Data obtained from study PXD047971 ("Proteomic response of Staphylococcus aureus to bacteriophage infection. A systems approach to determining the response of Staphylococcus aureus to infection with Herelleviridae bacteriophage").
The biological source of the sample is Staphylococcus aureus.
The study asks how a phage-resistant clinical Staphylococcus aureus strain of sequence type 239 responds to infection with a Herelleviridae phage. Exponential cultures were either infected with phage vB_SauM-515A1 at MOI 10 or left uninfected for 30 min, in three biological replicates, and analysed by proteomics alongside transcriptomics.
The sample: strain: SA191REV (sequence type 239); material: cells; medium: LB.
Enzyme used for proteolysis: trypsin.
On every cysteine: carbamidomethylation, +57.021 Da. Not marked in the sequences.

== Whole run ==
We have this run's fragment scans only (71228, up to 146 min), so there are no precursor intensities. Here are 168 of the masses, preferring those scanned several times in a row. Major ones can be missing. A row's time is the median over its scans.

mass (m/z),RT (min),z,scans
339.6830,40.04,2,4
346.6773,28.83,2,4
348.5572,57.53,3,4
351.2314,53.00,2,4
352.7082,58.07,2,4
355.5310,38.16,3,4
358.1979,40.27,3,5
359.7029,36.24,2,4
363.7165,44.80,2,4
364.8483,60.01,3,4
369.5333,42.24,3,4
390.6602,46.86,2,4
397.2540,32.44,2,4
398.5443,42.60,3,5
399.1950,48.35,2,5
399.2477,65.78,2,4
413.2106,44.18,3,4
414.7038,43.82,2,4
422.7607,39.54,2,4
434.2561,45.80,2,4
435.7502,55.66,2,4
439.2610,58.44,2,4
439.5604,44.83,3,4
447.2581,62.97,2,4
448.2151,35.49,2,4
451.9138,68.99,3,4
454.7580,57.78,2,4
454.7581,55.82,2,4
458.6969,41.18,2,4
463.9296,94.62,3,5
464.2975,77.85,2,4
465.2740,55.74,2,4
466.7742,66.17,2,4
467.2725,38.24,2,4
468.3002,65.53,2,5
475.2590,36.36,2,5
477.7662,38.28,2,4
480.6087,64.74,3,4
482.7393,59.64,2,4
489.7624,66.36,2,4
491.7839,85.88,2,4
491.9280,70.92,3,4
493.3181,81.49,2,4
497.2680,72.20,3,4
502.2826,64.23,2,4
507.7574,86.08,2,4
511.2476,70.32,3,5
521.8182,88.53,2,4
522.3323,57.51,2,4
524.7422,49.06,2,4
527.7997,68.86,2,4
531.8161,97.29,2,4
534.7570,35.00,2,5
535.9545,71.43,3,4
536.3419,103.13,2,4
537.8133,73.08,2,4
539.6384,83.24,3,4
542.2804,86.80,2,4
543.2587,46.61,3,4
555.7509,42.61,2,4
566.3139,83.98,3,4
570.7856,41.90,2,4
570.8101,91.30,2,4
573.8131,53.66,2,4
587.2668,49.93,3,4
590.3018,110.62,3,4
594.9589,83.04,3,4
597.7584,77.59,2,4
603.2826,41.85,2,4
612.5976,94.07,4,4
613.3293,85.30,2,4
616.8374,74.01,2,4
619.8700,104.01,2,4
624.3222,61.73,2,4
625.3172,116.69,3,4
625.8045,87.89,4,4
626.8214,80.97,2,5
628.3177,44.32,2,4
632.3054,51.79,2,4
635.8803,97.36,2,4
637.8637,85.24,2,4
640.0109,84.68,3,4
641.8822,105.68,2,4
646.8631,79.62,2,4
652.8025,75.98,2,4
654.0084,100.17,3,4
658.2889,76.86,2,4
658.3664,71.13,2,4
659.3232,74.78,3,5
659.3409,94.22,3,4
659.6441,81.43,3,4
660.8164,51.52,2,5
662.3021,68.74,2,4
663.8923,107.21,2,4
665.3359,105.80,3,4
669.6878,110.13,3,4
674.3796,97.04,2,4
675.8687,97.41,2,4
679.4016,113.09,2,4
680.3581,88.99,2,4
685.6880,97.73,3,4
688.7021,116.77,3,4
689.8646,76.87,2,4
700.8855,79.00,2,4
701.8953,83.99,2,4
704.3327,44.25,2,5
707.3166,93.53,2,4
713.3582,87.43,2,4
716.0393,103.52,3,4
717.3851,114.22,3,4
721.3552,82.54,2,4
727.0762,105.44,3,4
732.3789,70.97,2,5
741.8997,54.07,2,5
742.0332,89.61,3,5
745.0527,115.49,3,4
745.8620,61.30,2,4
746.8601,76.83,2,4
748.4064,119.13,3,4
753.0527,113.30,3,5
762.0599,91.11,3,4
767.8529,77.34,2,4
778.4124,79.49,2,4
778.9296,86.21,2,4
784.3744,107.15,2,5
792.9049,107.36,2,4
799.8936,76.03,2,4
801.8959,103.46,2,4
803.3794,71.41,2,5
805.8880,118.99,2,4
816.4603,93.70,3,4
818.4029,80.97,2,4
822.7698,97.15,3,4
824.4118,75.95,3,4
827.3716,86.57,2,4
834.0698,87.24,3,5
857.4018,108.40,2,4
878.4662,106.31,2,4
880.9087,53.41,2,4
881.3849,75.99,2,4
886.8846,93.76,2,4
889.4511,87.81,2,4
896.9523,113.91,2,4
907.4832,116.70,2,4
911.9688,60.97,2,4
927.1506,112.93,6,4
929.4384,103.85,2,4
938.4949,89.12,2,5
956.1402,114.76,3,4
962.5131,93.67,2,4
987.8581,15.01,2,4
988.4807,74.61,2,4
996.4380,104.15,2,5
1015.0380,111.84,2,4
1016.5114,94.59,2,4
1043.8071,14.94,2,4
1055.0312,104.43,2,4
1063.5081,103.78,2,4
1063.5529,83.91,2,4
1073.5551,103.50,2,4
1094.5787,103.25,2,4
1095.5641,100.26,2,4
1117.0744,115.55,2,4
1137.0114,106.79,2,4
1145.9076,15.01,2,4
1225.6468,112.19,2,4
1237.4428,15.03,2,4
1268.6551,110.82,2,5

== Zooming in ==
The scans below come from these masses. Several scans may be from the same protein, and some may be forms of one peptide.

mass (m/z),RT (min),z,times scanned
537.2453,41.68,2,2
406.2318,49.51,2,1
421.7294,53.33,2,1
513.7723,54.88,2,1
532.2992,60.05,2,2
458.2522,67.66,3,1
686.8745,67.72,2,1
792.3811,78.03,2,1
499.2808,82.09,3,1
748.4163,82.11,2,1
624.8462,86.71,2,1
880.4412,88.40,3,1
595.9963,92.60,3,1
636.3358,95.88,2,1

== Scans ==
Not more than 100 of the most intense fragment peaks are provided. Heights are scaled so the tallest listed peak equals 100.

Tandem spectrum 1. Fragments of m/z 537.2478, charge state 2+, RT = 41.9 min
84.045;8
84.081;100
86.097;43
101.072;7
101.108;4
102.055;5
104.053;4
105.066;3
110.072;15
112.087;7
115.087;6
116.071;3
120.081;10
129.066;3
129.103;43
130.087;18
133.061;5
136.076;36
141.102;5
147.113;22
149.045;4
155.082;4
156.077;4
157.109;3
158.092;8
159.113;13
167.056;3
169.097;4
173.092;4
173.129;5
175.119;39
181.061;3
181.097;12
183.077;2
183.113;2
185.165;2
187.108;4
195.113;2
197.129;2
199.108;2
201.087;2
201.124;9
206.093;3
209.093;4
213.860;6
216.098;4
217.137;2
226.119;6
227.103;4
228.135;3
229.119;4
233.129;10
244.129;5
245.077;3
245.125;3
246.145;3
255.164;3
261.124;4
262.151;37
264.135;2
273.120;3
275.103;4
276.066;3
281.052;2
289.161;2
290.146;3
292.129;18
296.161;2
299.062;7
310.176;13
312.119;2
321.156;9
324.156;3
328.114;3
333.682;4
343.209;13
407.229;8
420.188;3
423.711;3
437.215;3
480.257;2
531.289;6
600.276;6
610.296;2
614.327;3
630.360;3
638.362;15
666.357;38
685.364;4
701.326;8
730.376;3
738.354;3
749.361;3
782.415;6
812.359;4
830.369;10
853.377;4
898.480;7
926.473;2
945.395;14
Fragment ions: y1+ = 175.119; y2+ = 290.146; y3+ = 437.215; y4+ = 600.276; y5+ = 701.326; y6+ = 830.369; y7+ = 945.395; b2+ = 244.129; y1-H2O+ = 157.109; y1-NH3+ = 158.092; y2-NH3+ = 273.120; y3-NH3+ = 420.188; y4-NH3++ = 292.129; y6-H2O+ = 812.359; b2-H2O+ = 226.119; b2-NH3+ = 227.103; a1+ = 101.108; imm E-H2O = 84.045; imm K-NH3 = 84.081; imm E = 102.055; imm R-NH3 = 112.087; imm F = 120.081; imm Y = 136.076
Best candidate: KDETYFDR (confidence 99%)
Source protein: Glycerophosphoryl diester phosphodiesterase (A0A5A4REX0)

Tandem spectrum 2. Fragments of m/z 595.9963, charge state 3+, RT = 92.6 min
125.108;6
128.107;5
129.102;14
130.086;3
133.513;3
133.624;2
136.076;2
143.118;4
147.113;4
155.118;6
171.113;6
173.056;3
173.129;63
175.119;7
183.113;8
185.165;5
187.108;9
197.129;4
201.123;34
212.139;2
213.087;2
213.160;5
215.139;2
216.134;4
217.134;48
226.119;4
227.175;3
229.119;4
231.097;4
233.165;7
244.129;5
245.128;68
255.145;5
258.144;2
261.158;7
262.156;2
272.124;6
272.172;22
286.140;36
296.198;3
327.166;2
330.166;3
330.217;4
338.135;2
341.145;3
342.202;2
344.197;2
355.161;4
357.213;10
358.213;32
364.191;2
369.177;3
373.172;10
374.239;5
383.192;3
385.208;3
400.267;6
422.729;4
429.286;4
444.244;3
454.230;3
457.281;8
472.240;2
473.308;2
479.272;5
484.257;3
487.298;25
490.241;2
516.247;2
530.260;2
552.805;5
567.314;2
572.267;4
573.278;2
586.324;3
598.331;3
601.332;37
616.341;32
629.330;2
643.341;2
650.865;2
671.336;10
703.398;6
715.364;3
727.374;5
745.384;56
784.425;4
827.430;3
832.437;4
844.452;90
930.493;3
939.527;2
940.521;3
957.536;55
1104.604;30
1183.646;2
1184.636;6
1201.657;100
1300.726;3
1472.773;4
Fragment ions: y1+ = 175.119; y2+ = 272.172; y3+ = 400.267; y4+ = 487.298; y5+ = 616.341; y6+ = 745.384; y7+ = 844.452; y7++ = 422.729; y8+ = 957.536; y8++ = 479.272; y9+ = 1104.604; y9++ = 552.805; y10+ = 1201.657; y10++ = 601.332; y11+ = 1300.726; y11++ = 650.865; y13+ = 1472.773; b2+ = 201.123; y2-NH3+ = 255.145; y5-H2O+ = 598.331; y6-H2O+ = 727.374; y6-H2O++ = 364.191; y7-NH3+ = 827.430; y8-H2O+ = 939.527; y10-H2O+ = 1183.646; y10-NH3+ = 1184.636; y14-H2O++ = 784.425; b2-H2O+ = 183.113; b3-H2O+ = 296.198; b6-H2O+ = 567.314; a2+ = 173.129; int IG-CO = 143.118; int IG = 171.113; int GD = 173.056; int IV-CO = 185.165; int VP = 197.129; int IV = 213.160; int SK = 216.134; int PF-CO = 217.134; int VE = 229.119; int FI-CO = 233.165; int PF = 245.128; int SIG = 258.144; int FI = 261.158; int GDV = 272.124; int IGD = 286.140; int IVE = 342.202; int VPF = 344.197; int PFI = 358.213; int GDVP = 369.177; int SIGD = 373.172; int IGDV = 385.208; int VPFI = 457.281; int PFIVE = 586.324; int PFIVEE = 715.364
Best candidate: LSIGDVPFIVEESKPR (confidence 99%)
Source protein: Thioredoxin reductase (TMSFP482_14040, A0A5S9EUG4)

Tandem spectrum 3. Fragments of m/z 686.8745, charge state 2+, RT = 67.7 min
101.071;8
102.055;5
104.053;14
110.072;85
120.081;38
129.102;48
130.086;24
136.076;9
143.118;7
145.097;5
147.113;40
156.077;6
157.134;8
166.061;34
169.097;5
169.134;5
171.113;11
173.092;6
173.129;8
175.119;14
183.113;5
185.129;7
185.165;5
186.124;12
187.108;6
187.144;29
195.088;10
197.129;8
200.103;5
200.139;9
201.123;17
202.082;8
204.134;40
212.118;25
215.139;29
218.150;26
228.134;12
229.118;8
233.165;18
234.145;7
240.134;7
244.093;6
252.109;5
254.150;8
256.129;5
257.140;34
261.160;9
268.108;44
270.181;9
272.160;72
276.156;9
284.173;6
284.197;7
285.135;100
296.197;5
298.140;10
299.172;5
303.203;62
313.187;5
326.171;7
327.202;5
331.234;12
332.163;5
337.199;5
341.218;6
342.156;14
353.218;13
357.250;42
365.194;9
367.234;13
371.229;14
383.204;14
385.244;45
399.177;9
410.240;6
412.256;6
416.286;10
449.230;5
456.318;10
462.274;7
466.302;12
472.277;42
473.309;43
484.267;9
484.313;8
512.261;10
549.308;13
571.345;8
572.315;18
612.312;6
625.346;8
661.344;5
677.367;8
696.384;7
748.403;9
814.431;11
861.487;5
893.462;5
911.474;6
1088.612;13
Fragment ions: y1+ = 147.113; y2+ = 218.150; y3+ = 331.234; y4+ = 462.274; y5+ = 549.308; y6+ = 677.367; y7+ = 748.403; y8+ = 861.487; y11+ = 1088.612; b2+ = 285.135; b3+ = 342.156; b4+ = 399.177; b5+ = 512.261; b6+ = 625.346; b7+ = 696.384; b9+ = 911.474; y1-H2O+ = 129.102; y1-NH3+ = 130.086; y2-H2O+ = 200.139; y2-NH3+ = 201.123; b9-H2O+ = 893.462; a2+ = 257.140; a5+ = 484.267; int GGI = 228.134; int HGG = 252.109; int GII = 284.197; int IAQ = 313.187; int SML = 332.163; int GGII = 341.218; int HGGI = 365.194; imm Q = 101.071; imm M = 104.053; imm H = 110.072; imm F = 120.081
Best candidate: FHGGIIAQSMLAK (confidence 99%)
Source protein: Thioredoxin reductase (TMSFP482_14040, A0A5S9EUG4)

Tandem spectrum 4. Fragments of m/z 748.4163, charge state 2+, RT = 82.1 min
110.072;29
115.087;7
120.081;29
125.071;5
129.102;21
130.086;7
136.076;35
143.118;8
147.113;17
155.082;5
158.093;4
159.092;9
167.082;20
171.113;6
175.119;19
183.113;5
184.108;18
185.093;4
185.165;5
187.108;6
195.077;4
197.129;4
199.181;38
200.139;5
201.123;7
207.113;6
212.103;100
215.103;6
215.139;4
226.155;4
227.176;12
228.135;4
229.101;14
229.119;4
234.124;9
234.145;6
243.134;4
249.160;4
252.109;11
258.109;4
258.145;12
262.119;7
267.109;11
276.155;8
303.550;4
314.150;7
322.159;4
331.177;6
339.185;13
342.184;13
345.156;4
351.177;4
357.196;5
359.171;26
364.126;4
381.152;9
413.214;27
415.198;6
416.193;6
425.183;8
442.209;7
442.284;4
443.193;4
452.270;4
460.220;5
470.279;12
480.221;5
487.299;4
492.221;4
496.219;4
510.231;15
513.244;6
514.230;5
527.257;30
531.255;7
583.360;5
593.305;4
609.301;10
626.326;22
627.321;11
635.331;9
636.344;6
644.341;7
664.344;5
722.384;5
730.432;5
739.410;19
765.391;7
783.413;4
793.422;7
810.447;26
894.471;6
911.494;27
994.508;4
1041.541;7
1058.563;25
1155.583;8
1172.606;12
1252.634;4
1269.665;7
Fragment ions: y1+ = 147.113; y2+ = 276.155; y3+ = 413.214; y4+ = 527.257; y5+ = 626.326; y6+ = 739.410; y7+ = 810.447; y8+ = 911.494; y9+ = 1058.563; y10+ = 1172.606; y11+ = 1269.665; y11++ = 635.331; b2+ = 227.176; y1-H2O+ = 129.102; y1-NH3+ = 130.086; y2-H2O+ = 258.145; y4-NH3+ = 510.231; y5-NH3+ = 609.301; y6-NH3+ = 722.384; y7-NH3+ = 793.422; y8-NH3+ = 894.471; y9-NH3+ = 1041.541; y10-NH3+ = 1155.583; y11-NH3+ = 1252.634; a2+ = 199.181; int VNH = 351.177; int PNF = 359.171; int NHE = 381.152; int PNFT = 460.220; int VNHE = 480.221; int PNFTA = 531.255; int PNFTAL = 644.341; imm H = 110.072; imm F = 120.081
Best candidate: ILPNFTALVNHEK (confidence 99%)
Source protein: Thioredoxin reductase (TMSFP482_14040, A0A5S9EUG4)

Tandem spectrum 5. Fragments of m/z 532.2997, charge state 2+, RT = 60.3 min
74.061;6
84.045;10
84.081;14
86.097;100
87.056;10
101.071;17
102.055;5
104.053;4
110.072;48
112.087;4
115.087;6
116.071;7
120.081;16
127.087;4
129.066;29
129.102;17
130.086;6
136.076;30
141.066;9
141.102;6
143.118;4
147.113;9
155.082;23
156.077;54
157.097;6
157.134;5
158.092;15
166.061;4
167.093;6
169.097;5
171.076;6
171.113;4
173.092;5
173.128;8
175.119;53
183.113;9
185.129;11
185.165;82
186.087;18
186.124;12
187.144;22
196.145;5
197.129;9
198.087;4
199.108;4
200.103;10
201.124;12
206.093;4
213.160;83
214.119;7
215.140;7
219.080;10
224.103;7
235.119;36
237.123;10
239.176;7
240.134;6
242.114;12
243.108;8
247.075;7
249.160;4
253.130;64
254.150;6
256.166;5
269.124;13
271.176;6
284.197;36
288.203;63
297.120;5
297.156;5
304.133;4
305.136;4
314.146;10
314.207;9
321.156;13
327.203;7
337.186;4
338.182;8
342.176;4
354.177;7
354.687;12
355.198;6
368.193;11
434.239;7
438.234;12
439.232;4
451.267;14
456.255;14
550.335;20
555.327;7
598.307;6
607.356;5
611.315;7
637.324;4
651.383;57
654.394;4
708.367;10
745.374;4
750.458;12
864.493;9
Fragment ions: y1+ = 175.119; y2+ = 338.182; y3+ = 451.267; y4+ = 550.335; y5+ = 651.383; y6+ = 750.458; y7+ = 864.493; b2+ = 129.066; b3+ = 200.103; b4+ = 314.146; y1-NH3+ = 158.092; y2-NH3+ = 321.156; y3-NH3+ = 434.239; b4-NH3+ = 297.120; a2+ = 101.071; int GAN = 243.108; int TVL = 314.207; int GANV = 342.176; imm T = 74.061; imm L/I = 86.097; imm N = 87.056; imm R-NH3 = 112.087; imm Y = 136.076
Best candidate: AGANVTVLYR (confidence 99%)
Source protein: Thioredoxin reductase (TMSFP482_14040, A0A5S9EUG4)

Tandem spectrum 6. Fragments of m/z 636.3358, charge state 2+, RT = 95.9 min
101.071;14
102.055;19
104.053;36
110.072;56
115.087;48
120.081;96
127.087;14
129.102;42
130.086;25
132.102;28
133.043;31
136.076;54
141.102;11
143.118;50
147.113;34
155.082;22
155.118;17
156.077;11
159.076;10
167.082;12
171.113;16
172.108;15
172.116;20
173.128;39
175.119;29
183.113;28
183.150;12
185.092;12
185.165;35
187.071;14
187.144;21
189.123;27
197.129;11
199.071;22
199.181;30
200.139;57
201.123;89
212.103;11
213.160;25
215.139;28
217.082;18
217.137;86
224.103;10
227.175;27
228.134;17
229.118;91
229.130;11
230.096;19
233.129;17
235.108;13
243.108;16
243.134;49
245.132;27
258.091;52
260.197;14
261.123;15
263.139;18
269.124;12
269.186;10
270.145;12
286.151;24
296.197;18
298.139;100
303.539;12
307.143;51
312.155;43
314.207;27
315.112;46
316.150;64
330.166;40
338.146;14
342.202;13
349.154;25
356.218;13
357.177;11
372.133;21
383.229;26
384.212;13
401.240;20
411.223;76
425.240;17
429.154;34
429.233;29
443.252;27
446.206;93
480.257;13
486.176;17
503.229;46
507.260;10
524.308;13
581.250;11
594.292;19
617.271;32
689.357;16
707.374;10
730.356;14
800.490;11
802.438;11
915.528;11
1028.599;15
Fragment ions: y1+ = 132.102; y2+ = 189.123; y3+ = 349.154; y4+ = 446.206; y5+ = 503.229; y7+ = 617.271; y8+ = 730.356; b2+ = 229.118; b3+ = 316.150; b4+ = 429.233; y2-H2O+ = 171.113; b3-H2O+ = 298.139; b4-H2O+ = 411.223; b5-H2O+ = 524.308; a2+ = 201.123; a4+ = 401.240; int GGP = 212.103; int IGG = 228.134; int GGGP = 269.124; int SII-H2O = 296.197; int ESI-H2O = 312.155; int SII = 314.207; int GPC = 315.112; int ESI = 330.166; int GGPC = 372.133; int ESII = 443.252; imm E = 102.055; imm C(cam) = 133.043
Best candidate: VESIIIGGGPCGL (confidence 99%)
Source protein: Thioredoxin reductase (TMSFP482_14040, A0A5S9EUG4)

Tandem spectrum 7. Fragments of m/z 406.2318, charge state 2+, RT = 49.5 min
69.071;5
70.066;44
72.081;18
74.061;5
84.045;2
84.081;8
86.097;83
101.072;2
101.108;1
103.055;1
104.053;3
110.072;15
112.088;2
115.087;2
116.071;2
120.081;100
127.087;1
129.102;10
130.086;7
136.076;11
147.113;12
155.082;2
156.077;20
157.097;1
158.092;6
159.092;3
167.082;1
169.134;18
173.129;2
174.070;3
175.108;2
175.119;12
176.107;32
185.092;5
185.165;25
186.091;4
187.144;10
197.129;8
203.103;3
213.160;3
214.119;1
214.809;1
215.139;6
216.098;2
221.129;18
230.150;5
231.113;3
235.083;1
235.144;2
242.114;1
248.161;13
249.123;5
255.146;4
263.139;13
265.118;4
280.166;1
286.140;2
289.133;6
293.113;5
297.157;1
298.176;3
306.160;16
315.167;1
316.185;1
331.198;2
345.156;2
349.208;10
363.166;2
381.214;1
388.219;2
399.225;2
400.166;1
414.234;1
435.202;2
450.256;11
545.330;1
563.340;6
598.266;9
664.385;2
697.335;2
Fragment ions: y1+ = 147.113; y2+ = 248.161; y3+ = 349.208; y4+ = 450.256; y5+ = 563.340; y6+ = 664.385; b2+ = 249.123; y1-H2O+ = 129.102; y1-NH3+ = 130.086; y2-H2O+ = 230.150; y3-H2O+ = 331.198; y5-H2O+ = 545.330; b2-H2O+ = 231.113; a2+ = 221.129; int TT-CO = 175.108; int TT-H2O = 185.092; int TI-CO = 187.144; int TI-H2O = 197.129; int TT = 203.103; int TI = 215.139; int TIT-H2O = 298.176; int TIT = 316.185; imm T = 74.061; imm K-NH3 = 84.081; imm L/I = 86.097; imm K = 101.108; imm F = 120.081
Best candidate: FTITTTK (confidence 99%)
Source protein: Thioredoxin reductase (TMSFP482_14040, A0A5S9EUG4)

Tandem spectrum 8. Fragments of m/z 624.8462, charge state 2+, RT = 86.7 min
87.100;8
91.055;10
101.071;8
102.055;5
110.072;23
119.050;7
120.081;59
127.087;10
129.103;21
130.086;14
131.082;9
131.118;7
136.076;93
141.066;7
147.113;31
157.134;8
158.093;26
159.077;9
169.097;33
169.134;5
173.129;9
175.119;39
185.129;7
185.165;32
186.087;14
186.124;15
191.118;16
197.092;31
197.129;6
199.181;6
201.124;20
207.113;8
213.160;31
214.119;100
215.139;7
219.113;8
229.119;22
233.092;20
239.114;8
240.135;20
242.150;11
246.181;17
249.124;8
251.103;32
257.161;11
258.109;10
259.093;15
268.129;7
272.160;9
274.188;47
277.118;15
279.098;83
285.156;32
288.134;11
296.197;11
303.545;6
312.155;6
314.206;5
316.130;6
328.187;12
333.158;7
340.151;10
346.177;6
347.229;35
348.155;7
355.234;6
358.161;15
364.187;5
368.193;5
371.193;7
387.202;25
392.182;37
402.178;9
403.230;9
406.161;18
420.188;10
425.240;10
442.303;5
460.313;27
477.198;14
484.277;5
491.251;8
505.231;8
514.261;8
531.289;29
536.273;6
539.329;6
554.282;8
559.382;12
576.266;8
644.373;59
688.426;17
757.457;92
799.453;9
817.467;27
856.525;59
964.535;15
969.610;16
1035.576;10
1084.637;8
Fragment ions: y1+ = 147.113; y2+ = 246.181; y3+ = 347.229; y4+ = 460.313; y5+ = 559.382; y6+ = 688.426; y7+ = 817.467; y8+ = 964.535; y9+ = 1035.576; b2+ = 214.119; b3+ = 285.156; y1-H2O+ = 129.103; y1-NH3+ = 130.086; y4-H2O+ = 442.303; y7-H2O+ = 799.453; b2-NH3+ = 197.092; b3-NH3+ = 268.129; a2+ = 186.124; a3+ = 257.161; int VLT-H2O = 296.197; int VLT = 314.206; int NAF = 333.158; int EEV-H2O = 340.151; int AFE = 348.155; int EEV = 358.161; int FEE = 406.161; int AFEE = 477.198; int FEEV = 505.231; imm E = 102.055; imm F = 120.081
Best candidate: VNAFEEVLTVK (confidence 99%)
Source protein: Thioredoxin reductase (TMSFP482_14040, A0A5S9EUG4)

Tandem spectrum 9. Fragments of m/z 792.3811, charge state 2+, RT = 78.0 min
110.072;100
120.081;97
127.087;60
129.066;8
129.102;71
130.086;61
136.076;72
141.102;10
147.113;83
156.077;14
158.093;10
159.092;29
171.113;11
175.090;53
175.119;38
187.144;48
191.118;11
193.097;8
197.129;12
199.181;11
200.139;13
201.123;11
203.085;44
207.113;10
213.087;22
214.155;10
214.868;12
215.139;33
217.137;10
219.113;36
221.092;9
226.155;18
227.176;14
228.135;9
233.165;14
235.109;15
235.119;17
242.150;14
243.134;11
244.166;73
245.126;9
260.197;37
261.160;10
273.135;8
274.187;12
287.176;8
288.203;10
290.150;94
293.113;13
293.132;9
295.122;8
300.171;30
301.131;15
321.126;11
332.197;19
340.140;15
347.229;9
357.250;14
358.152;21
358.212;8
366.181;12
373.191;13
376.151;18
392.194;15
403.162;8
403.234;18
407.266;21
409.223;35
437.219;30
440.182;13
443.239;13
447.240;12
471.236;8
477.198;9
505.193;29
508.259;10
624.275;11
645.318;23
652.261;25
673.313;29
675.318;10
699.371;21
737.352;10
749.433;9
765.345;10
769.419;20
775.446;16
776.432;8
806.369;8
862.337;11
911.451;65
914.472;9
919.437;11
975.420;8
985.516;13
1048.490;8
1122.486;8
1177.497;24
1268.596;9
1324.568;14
Fragment ions: y1+ = 147.113; y2+ = 260.197; y3+ = 407.266; y5+ = 699.371; y7+ = 911.451; y10+ = 1268.596; b2+ = 203.085; b4+ = 373.191; b6+ = 673.313; b10+ = 1177.497; b11+ = 1324.568; y1-H2O+ = 129.102; y1-NH3+ = 130.086; a2+ = 175.090; a6+ = 645.318; int GYH = 358.152; int PDY = 376.151; int YEF = 440.182; int IGYH = 471.236; int PDYE = 505.193; int PDYEF = 652.261; int PDYEFL = 765.345; imm H = 110.072; imm F = 120.081; imm Y = 136.076
Best candidate: AMIGYHPDYEFLK (confidence 99%)
Source protein: Thioredoxin reductase (TMSFP482_14040, A0A5S9EUG4)

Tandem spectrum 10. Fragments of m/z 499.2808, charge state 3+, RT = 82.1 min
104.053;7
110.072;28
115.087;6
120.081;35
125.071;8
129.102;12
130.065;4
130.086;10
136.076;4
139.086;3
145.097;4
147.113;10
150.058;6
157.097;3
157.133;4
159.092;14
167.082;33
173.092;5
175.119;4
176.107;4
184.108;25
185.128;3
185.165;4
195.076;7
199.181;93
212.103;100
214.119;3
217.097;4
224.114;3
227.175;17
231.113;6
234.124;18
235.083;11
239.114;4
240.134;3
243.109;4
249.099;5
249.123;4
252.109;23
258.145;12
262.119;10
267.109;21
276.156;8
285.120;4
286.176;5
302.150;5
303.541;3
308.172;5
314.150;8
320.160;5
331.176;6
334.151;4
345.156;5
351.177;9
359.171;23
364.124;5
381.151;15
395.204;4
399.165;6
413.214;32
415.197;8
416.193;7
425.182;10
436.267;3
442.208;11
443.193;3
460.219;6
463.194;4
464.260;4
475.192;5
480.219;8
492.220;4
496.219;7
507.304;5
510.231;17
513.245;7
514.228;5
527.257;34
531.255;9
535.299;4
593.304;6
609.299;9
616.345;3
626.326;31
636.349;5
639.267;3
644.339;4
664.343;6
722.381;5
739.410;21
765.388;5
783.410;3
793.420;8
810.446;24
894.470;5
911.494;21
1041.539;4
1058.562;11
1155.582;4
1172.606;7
Same neutral mass as scan 4, at another charge and at about the same time. The peaks in common include that scan's y3+, y4+, y5+, y6+, y7+, y8+, y9+ and y10+.
Fragment ions: y1+ = 147.113; y2+ = 276.156; y3+ = 413.214; y4+ = 527.257; y5+ = 626.326; y6+ = 739.410; y7+ = 810.446; y8+ = 911.494; y9+ = 1058.562; y10+ = 1172.606; b2+ = 227.175; y1-H2O+ = 129.102; y1-NH3+ = 130.086; y2-H2O+ = 258.145; y3-H2O+ = 395.204; y4-NH3+ = 510.231; y5-NH3+ = 609.299; y6-NH3+ = 722.381; y7-NH3+ = 793.420; y8-NH3+ = 894.470; y9-NH3+ = 1041.539; y10-NH3+ = 1155.582; a2+ = 199.181; int TA-CO = 145.097; int AL-CO = 157.133; int TA = 173.092; int PN-CO = 184.108; int AL = 185.128; int PN = 212.103; int VN = 214.119; int NH-CO = 224.114; int FT-H2O = 231.113; int NF-CO = 234.124; int HE-CO = 239.114; int HE-H2O = 249.099; int FT = 249.123; int NH = 252.109; int NF = 262.119; int HE = 267.109; int TAL = 286.176; int FTA-H2O = 302.150; int FTA = 320.160; int VNH = 351.177; int PNF = 359.171; int NHE = 381.151; int PNFT = 460.219; int LVNH = 464.260; int VNHE = 480.219; int PNFTA = 531.255; int PNFTAL = 644.339; imm H = 110.072; imm F = 120.081
Best candidate: ILPNFTALVNHEK (confidence 99%)
Source protein: Thioredoxin reductase (TMSFP482_14040, A0A5S9EUG4)

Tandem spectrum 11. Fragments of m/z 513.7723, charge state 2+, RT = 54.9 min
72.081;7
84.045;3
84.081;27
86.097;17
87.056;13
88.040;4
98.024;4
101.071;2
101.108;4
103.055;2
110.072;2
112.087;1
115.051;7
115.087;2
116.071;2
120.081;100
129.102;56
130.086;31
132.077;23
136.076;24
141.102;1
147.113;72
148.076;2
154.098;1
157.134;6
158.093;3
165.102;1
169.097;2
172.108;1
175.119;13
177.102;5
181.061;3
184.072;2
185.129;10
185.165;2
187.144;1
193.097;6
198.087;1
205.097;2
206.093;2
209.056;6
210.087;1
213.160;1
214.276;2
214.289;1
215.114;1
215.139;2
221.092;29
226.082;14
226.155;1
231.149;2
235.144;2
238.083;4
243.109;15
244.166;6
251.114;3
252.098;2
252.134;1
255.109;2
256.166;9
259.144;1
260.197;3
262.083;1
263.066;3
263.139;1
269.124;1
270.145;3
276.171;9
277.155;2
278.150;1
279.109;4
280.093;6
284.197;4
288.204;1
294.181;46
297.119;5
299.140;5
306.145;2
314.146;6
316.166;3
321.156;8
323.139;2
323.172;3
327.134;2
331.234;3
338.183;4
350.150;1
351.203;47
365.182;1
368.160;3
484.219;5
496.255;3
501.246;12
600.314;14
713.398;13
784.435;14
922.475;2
Fragment ions: y1+ = 175.119; y2+ = 338.183; y3+ = 501.246; y4+ = 600.314; y5+ = 713.398; y6+ = 784.435; b2+ = 243.109; b3+ = 314.146; y1-NH3+ = 158.093; y2-NH3+ = 321.156; y3-NH3+ = 484.219; b2-NH3+ = 226.082; b3-NH3+ = 297.119; a1+ = 87.056; a2+ = 215.114; int ALV = 284.197; imm V = 72.081; imm Q-NH3 = 84.045; imm L/I = 86.097; imm Q = 101.071; imm R-NH3 = 112.087; imm Y = 136.076
Best candidate: NQALVYYR (confidence 99%)
Source protein: Thioredoxin reductase (TMSFP482_14040, A0A5S9EUG4)

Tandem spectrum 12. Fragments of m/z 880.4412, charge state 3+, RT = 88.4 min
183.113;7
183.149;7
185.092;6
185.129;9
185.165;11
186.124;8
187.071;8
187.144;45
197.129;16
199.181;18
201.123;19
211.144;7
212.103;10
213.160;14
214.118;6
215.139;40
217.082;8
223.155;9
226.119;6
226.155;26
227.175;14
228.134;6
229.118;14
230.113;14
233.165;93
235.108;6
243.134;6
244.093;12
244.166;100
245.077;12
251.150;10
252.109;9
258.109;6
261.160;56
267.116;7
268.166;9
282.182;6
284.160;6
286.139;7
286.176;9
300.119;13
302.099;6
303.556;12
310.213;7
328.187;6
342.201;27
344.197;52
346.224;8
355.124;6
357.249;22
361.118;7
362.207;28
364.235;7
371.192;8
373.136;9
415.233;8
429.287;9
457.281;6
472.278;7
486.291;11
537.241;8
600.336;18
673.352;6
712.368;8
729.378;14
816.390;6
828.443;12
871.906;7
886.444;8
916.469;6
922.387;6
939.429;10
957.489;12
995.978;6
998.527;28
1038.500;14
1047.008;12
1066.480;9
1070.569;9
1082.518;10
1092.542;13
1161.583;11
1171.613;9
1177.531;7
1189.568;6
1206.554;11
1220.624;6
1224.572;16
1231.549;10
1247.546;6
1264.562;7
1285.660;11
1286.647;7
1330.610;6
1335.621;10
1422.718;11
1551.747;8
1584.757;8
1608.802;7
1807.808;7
Fragment ions: y2+ = 244.166; y3+ = 357.249; y4+ = 472.278; y6+ = 600.336; y7+ = 729.378; y8+ = 828.443; y9+ = 957.489; y10+ = 1070.569; y11+ = 1171.613; y12+ = 1286.647; y13++ = 712.368; y14+ = 1551.747; y15+ = 1608.802; y16++ = 886.444; y19++ = 1047.008; y20++ = 1082.518; y22++ = 1189.568; b2+ = 261.160; b3+ = 362.207; y2-H2O+ = 226.155; y19-NH3++ = 1038.500; b3-H2O+ = 344.197; b4-H2O+ = 457.281; b12-NH3+ = 1335.621; a2+ = 233.165; int ATG-H2O = 212.103; int ATG = 230.113; int GAD = 244.093; int EGA = 258.109; int TIA-H2O = 268.166; int VEG = 286.139; int TIA = 286.176; int LEV = 342.201; int EGAD = 373.136
Best candidate: FLTIATGYYGQHN[Deamidated]TLEVEGADLPK via the M+1 peak (confidence 55%); or FLTIATGYYGQ[Deamidated]HNTLEVEGADLPK via the M+1 peak (confidence 30%)
Source protein: Thioredoxin reductase (TMSFP482_14040, A0A5S9EUG4)

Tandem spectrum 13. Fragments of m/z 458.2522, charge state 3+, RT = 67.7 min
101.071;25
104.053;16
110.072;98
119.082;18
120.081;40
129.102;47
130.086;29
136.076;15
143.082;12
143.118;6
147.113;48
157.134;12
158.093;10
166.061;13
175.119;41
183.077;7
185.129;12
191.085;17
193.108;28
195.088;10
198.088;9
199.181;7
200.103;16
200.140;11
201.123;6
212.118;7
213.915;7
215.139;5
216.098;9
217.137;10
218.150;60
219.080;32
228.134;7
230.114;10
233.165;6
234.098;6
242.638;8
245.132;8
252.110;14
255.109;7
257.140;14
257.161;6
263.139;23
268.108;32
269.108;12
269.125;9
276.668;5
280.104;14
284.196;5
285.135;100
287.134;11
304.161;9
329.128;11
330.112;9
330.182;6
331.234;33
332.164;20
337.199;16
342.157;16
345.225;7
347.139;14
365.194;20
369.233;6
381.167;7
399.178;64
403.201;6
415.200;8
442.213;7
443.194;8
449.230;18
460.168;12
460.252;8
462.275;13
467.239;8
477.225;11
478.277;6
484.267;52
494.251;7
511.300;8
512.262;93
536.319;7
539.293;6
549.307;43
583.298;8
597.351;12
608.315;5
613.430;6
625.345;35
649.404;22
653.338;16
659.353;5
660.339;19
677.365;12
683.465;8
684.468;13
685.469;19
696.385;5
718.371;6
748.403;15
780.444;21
Same neutral mass as scan 3, in a different charge state and at about the same time. Recurring here: that scan's b7+, y1+, y2+, y3+, y4+, y5+, y6+ and y7+.
Fragment ions: y1+ = 147.113; y2+ = 218.150; y3+ = 331.234; y4+ = 462.275; y5+ = 549.307; y6+ = 677.365; y7+ = 748.403; b2+ = 285.135; b3+ = 342.157; b4+ = 399.178; b5+ = 512.262; b6+ = 625.345; b7+ = 696.385; y1-H2O+ = 129.102; y1-NH3+ = 130.086; y2-H2O+ = 200.140; y2-NH3+ = 201.123; y6-H2O+ = 659.353; y6-NH3+ = 660.339; y6-H2O++ = 330.182; b4-H2O+ = 381.167; b4-H2O++ = 191.085; b5-H2O+ = 494.251; a2+ = 257.140; a5+ = 484.267; a6+ = 597.351; int IA-CO = 157.134; int IA = 185.129; int HG = 195.088; int QS-H2O = 198.088; int AQ = 200.103; int QS = 216.098; int ML-CO = 217.137; int SM = 219.080; int GGI = 228.134; int ML = 245.132; int HGG = 252.110; int AQS-H2O = 269.125; int GII = 284.196; int AQS = 287.134; int QSM-H2O = 329.128; int SML = 332.164; int QSM = 347.139; int HGGI = 365.194; int SMLA = 403.201; imm Q = 101.071; imm M = 104.053; imm H = 110.072; imm F = 120.081
Best candidate: FHGGIIAQSMLAK (confidence 99%)
Source protein: Thioredoxin reductase (TMSFP482_14040, A0A5S9EUG4)

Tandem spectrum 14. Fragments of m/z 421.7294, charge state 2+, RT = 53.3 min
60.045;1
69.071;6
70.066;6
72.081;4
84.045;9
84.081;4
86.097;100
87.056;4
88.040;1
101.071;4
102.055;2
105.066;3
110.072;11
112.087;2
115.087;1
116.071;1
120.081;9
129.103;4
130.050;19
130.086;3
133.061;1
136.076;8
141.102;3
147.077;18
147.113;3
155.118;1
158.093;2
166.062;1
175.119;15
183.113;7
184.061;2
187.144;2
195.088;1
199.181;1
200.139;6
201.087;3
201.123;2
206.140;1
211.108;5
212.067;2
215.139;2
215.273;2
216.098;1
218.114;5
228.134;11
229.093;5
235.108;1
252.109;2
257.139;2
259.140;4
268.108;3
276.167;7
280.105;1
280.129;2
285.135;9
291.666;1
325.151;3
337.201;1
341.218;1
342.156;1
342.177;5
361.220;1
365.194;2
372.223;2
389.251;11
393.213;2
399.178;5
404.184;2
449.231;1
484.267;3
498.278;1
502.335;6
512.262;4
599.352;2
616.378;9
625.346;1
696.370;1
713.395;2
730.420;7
Against scan 3, the neutral mass is about 530.29 Da lighter. Shared peaks include scan 3's b2+, b3+, b4+, b5+ and b6+. Shifted by that mass: that scan's y6+ to 147.077 (y1+ here), y7+ to 218.114 (y2+ here).
Fragment ions: y1+ = 147.077; y2+ = 218.114; b2+ = 285.135; b3+ = 342.156; b4+ = 399.178; b5+ = 512.262; b6+ = 625.346; y1-NH3+ = 130.050; y2-NH3+ = 201.087; a2+ = 257.139; a5+ = 484.267; int HG = 195.088; int GGI = 228.134; int HGG = 252.109; int GGII = 341.218; int HGGI = 365.194; imm Q-NH3 = 84.045; imm L/I = 86.097; imm Q = 101.071; imm H = 110.072; imm F = 120.081
Best candidate: FHGGIIAQ (confidence 98%)
Source protein: Thioredoxin reductase (TMSFP482_14040, A0A5S9EUG4)

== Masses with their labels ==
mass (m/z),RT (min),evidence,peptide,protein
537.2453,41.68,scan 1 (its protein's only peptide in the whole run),KDETYFDR,Glycerophosphoryl diester phosphodiesterase (A0A5A4REX0) (rests on one peptide)
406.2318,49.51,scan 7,FTITTTK,Thioredoxin reductase (A0A5S9EUG4)
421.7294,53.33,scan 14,FHGGIIAQ,Thioredoxin reductase (A0A5S9EUG4)
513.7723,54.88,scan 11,NQALVYYR,Thioredoxin reductase (A0A5S9EUG4)
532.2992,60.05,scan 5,AGANVTVLYR,Thioredoxin reductase (A0A5S9EUG4)
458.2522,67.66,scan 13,FHGGIIAQSMLAK,Thioredoxin reductase (A0A5S9EUG4)
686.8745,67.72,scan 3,FHGGIIAQSMLAK,Thioredoxin reductase (A0A5S9EUG4)
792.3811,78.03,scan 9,AMIGYHPDYEFLK,Thioredoxin reductase (A0A5S9EUG4)
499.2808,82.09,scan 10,ILPNFTALVNHEK,Thioredoxin reductase (A0A5S9EUG4)
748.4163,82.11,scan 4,ILPNFTALVNHEK,Thioredoxin reductase (A0A5S9EUG4)
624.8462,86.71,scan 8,VNAFEEVLTVK,Thioredoxin reductase (A0A5S9EUG4)
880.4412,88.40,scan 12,FLTIATGYYGQHN[Deamidated]TLEVEGADLPK via the M+1 peak (uncertain),Thioredoxin reductase (A0A5S9EUG4)
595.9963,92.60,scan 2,LSIGDVPFIVEESKPR,Thioredoxin reductase (A0A5S9EUG4)
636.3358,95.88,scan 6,VESIIIGGGPCGL,Thioredoxin reductase (A0A5S9EUG4)

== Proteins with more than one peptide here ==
- Scans 2, 3, 4, 5, 6, 7, 8, 9, 10, 11, 12, 13 and 14: 11 peptides of Thioredoxin reductase (TMSFP482_14040, A0A5S9EUG4). These scans cover residues 4-16, 57-72, 74-81, 91-101, 107-113, 120-143, 178-187, 199-211, 246-258 and 309-321 of its 328 residues.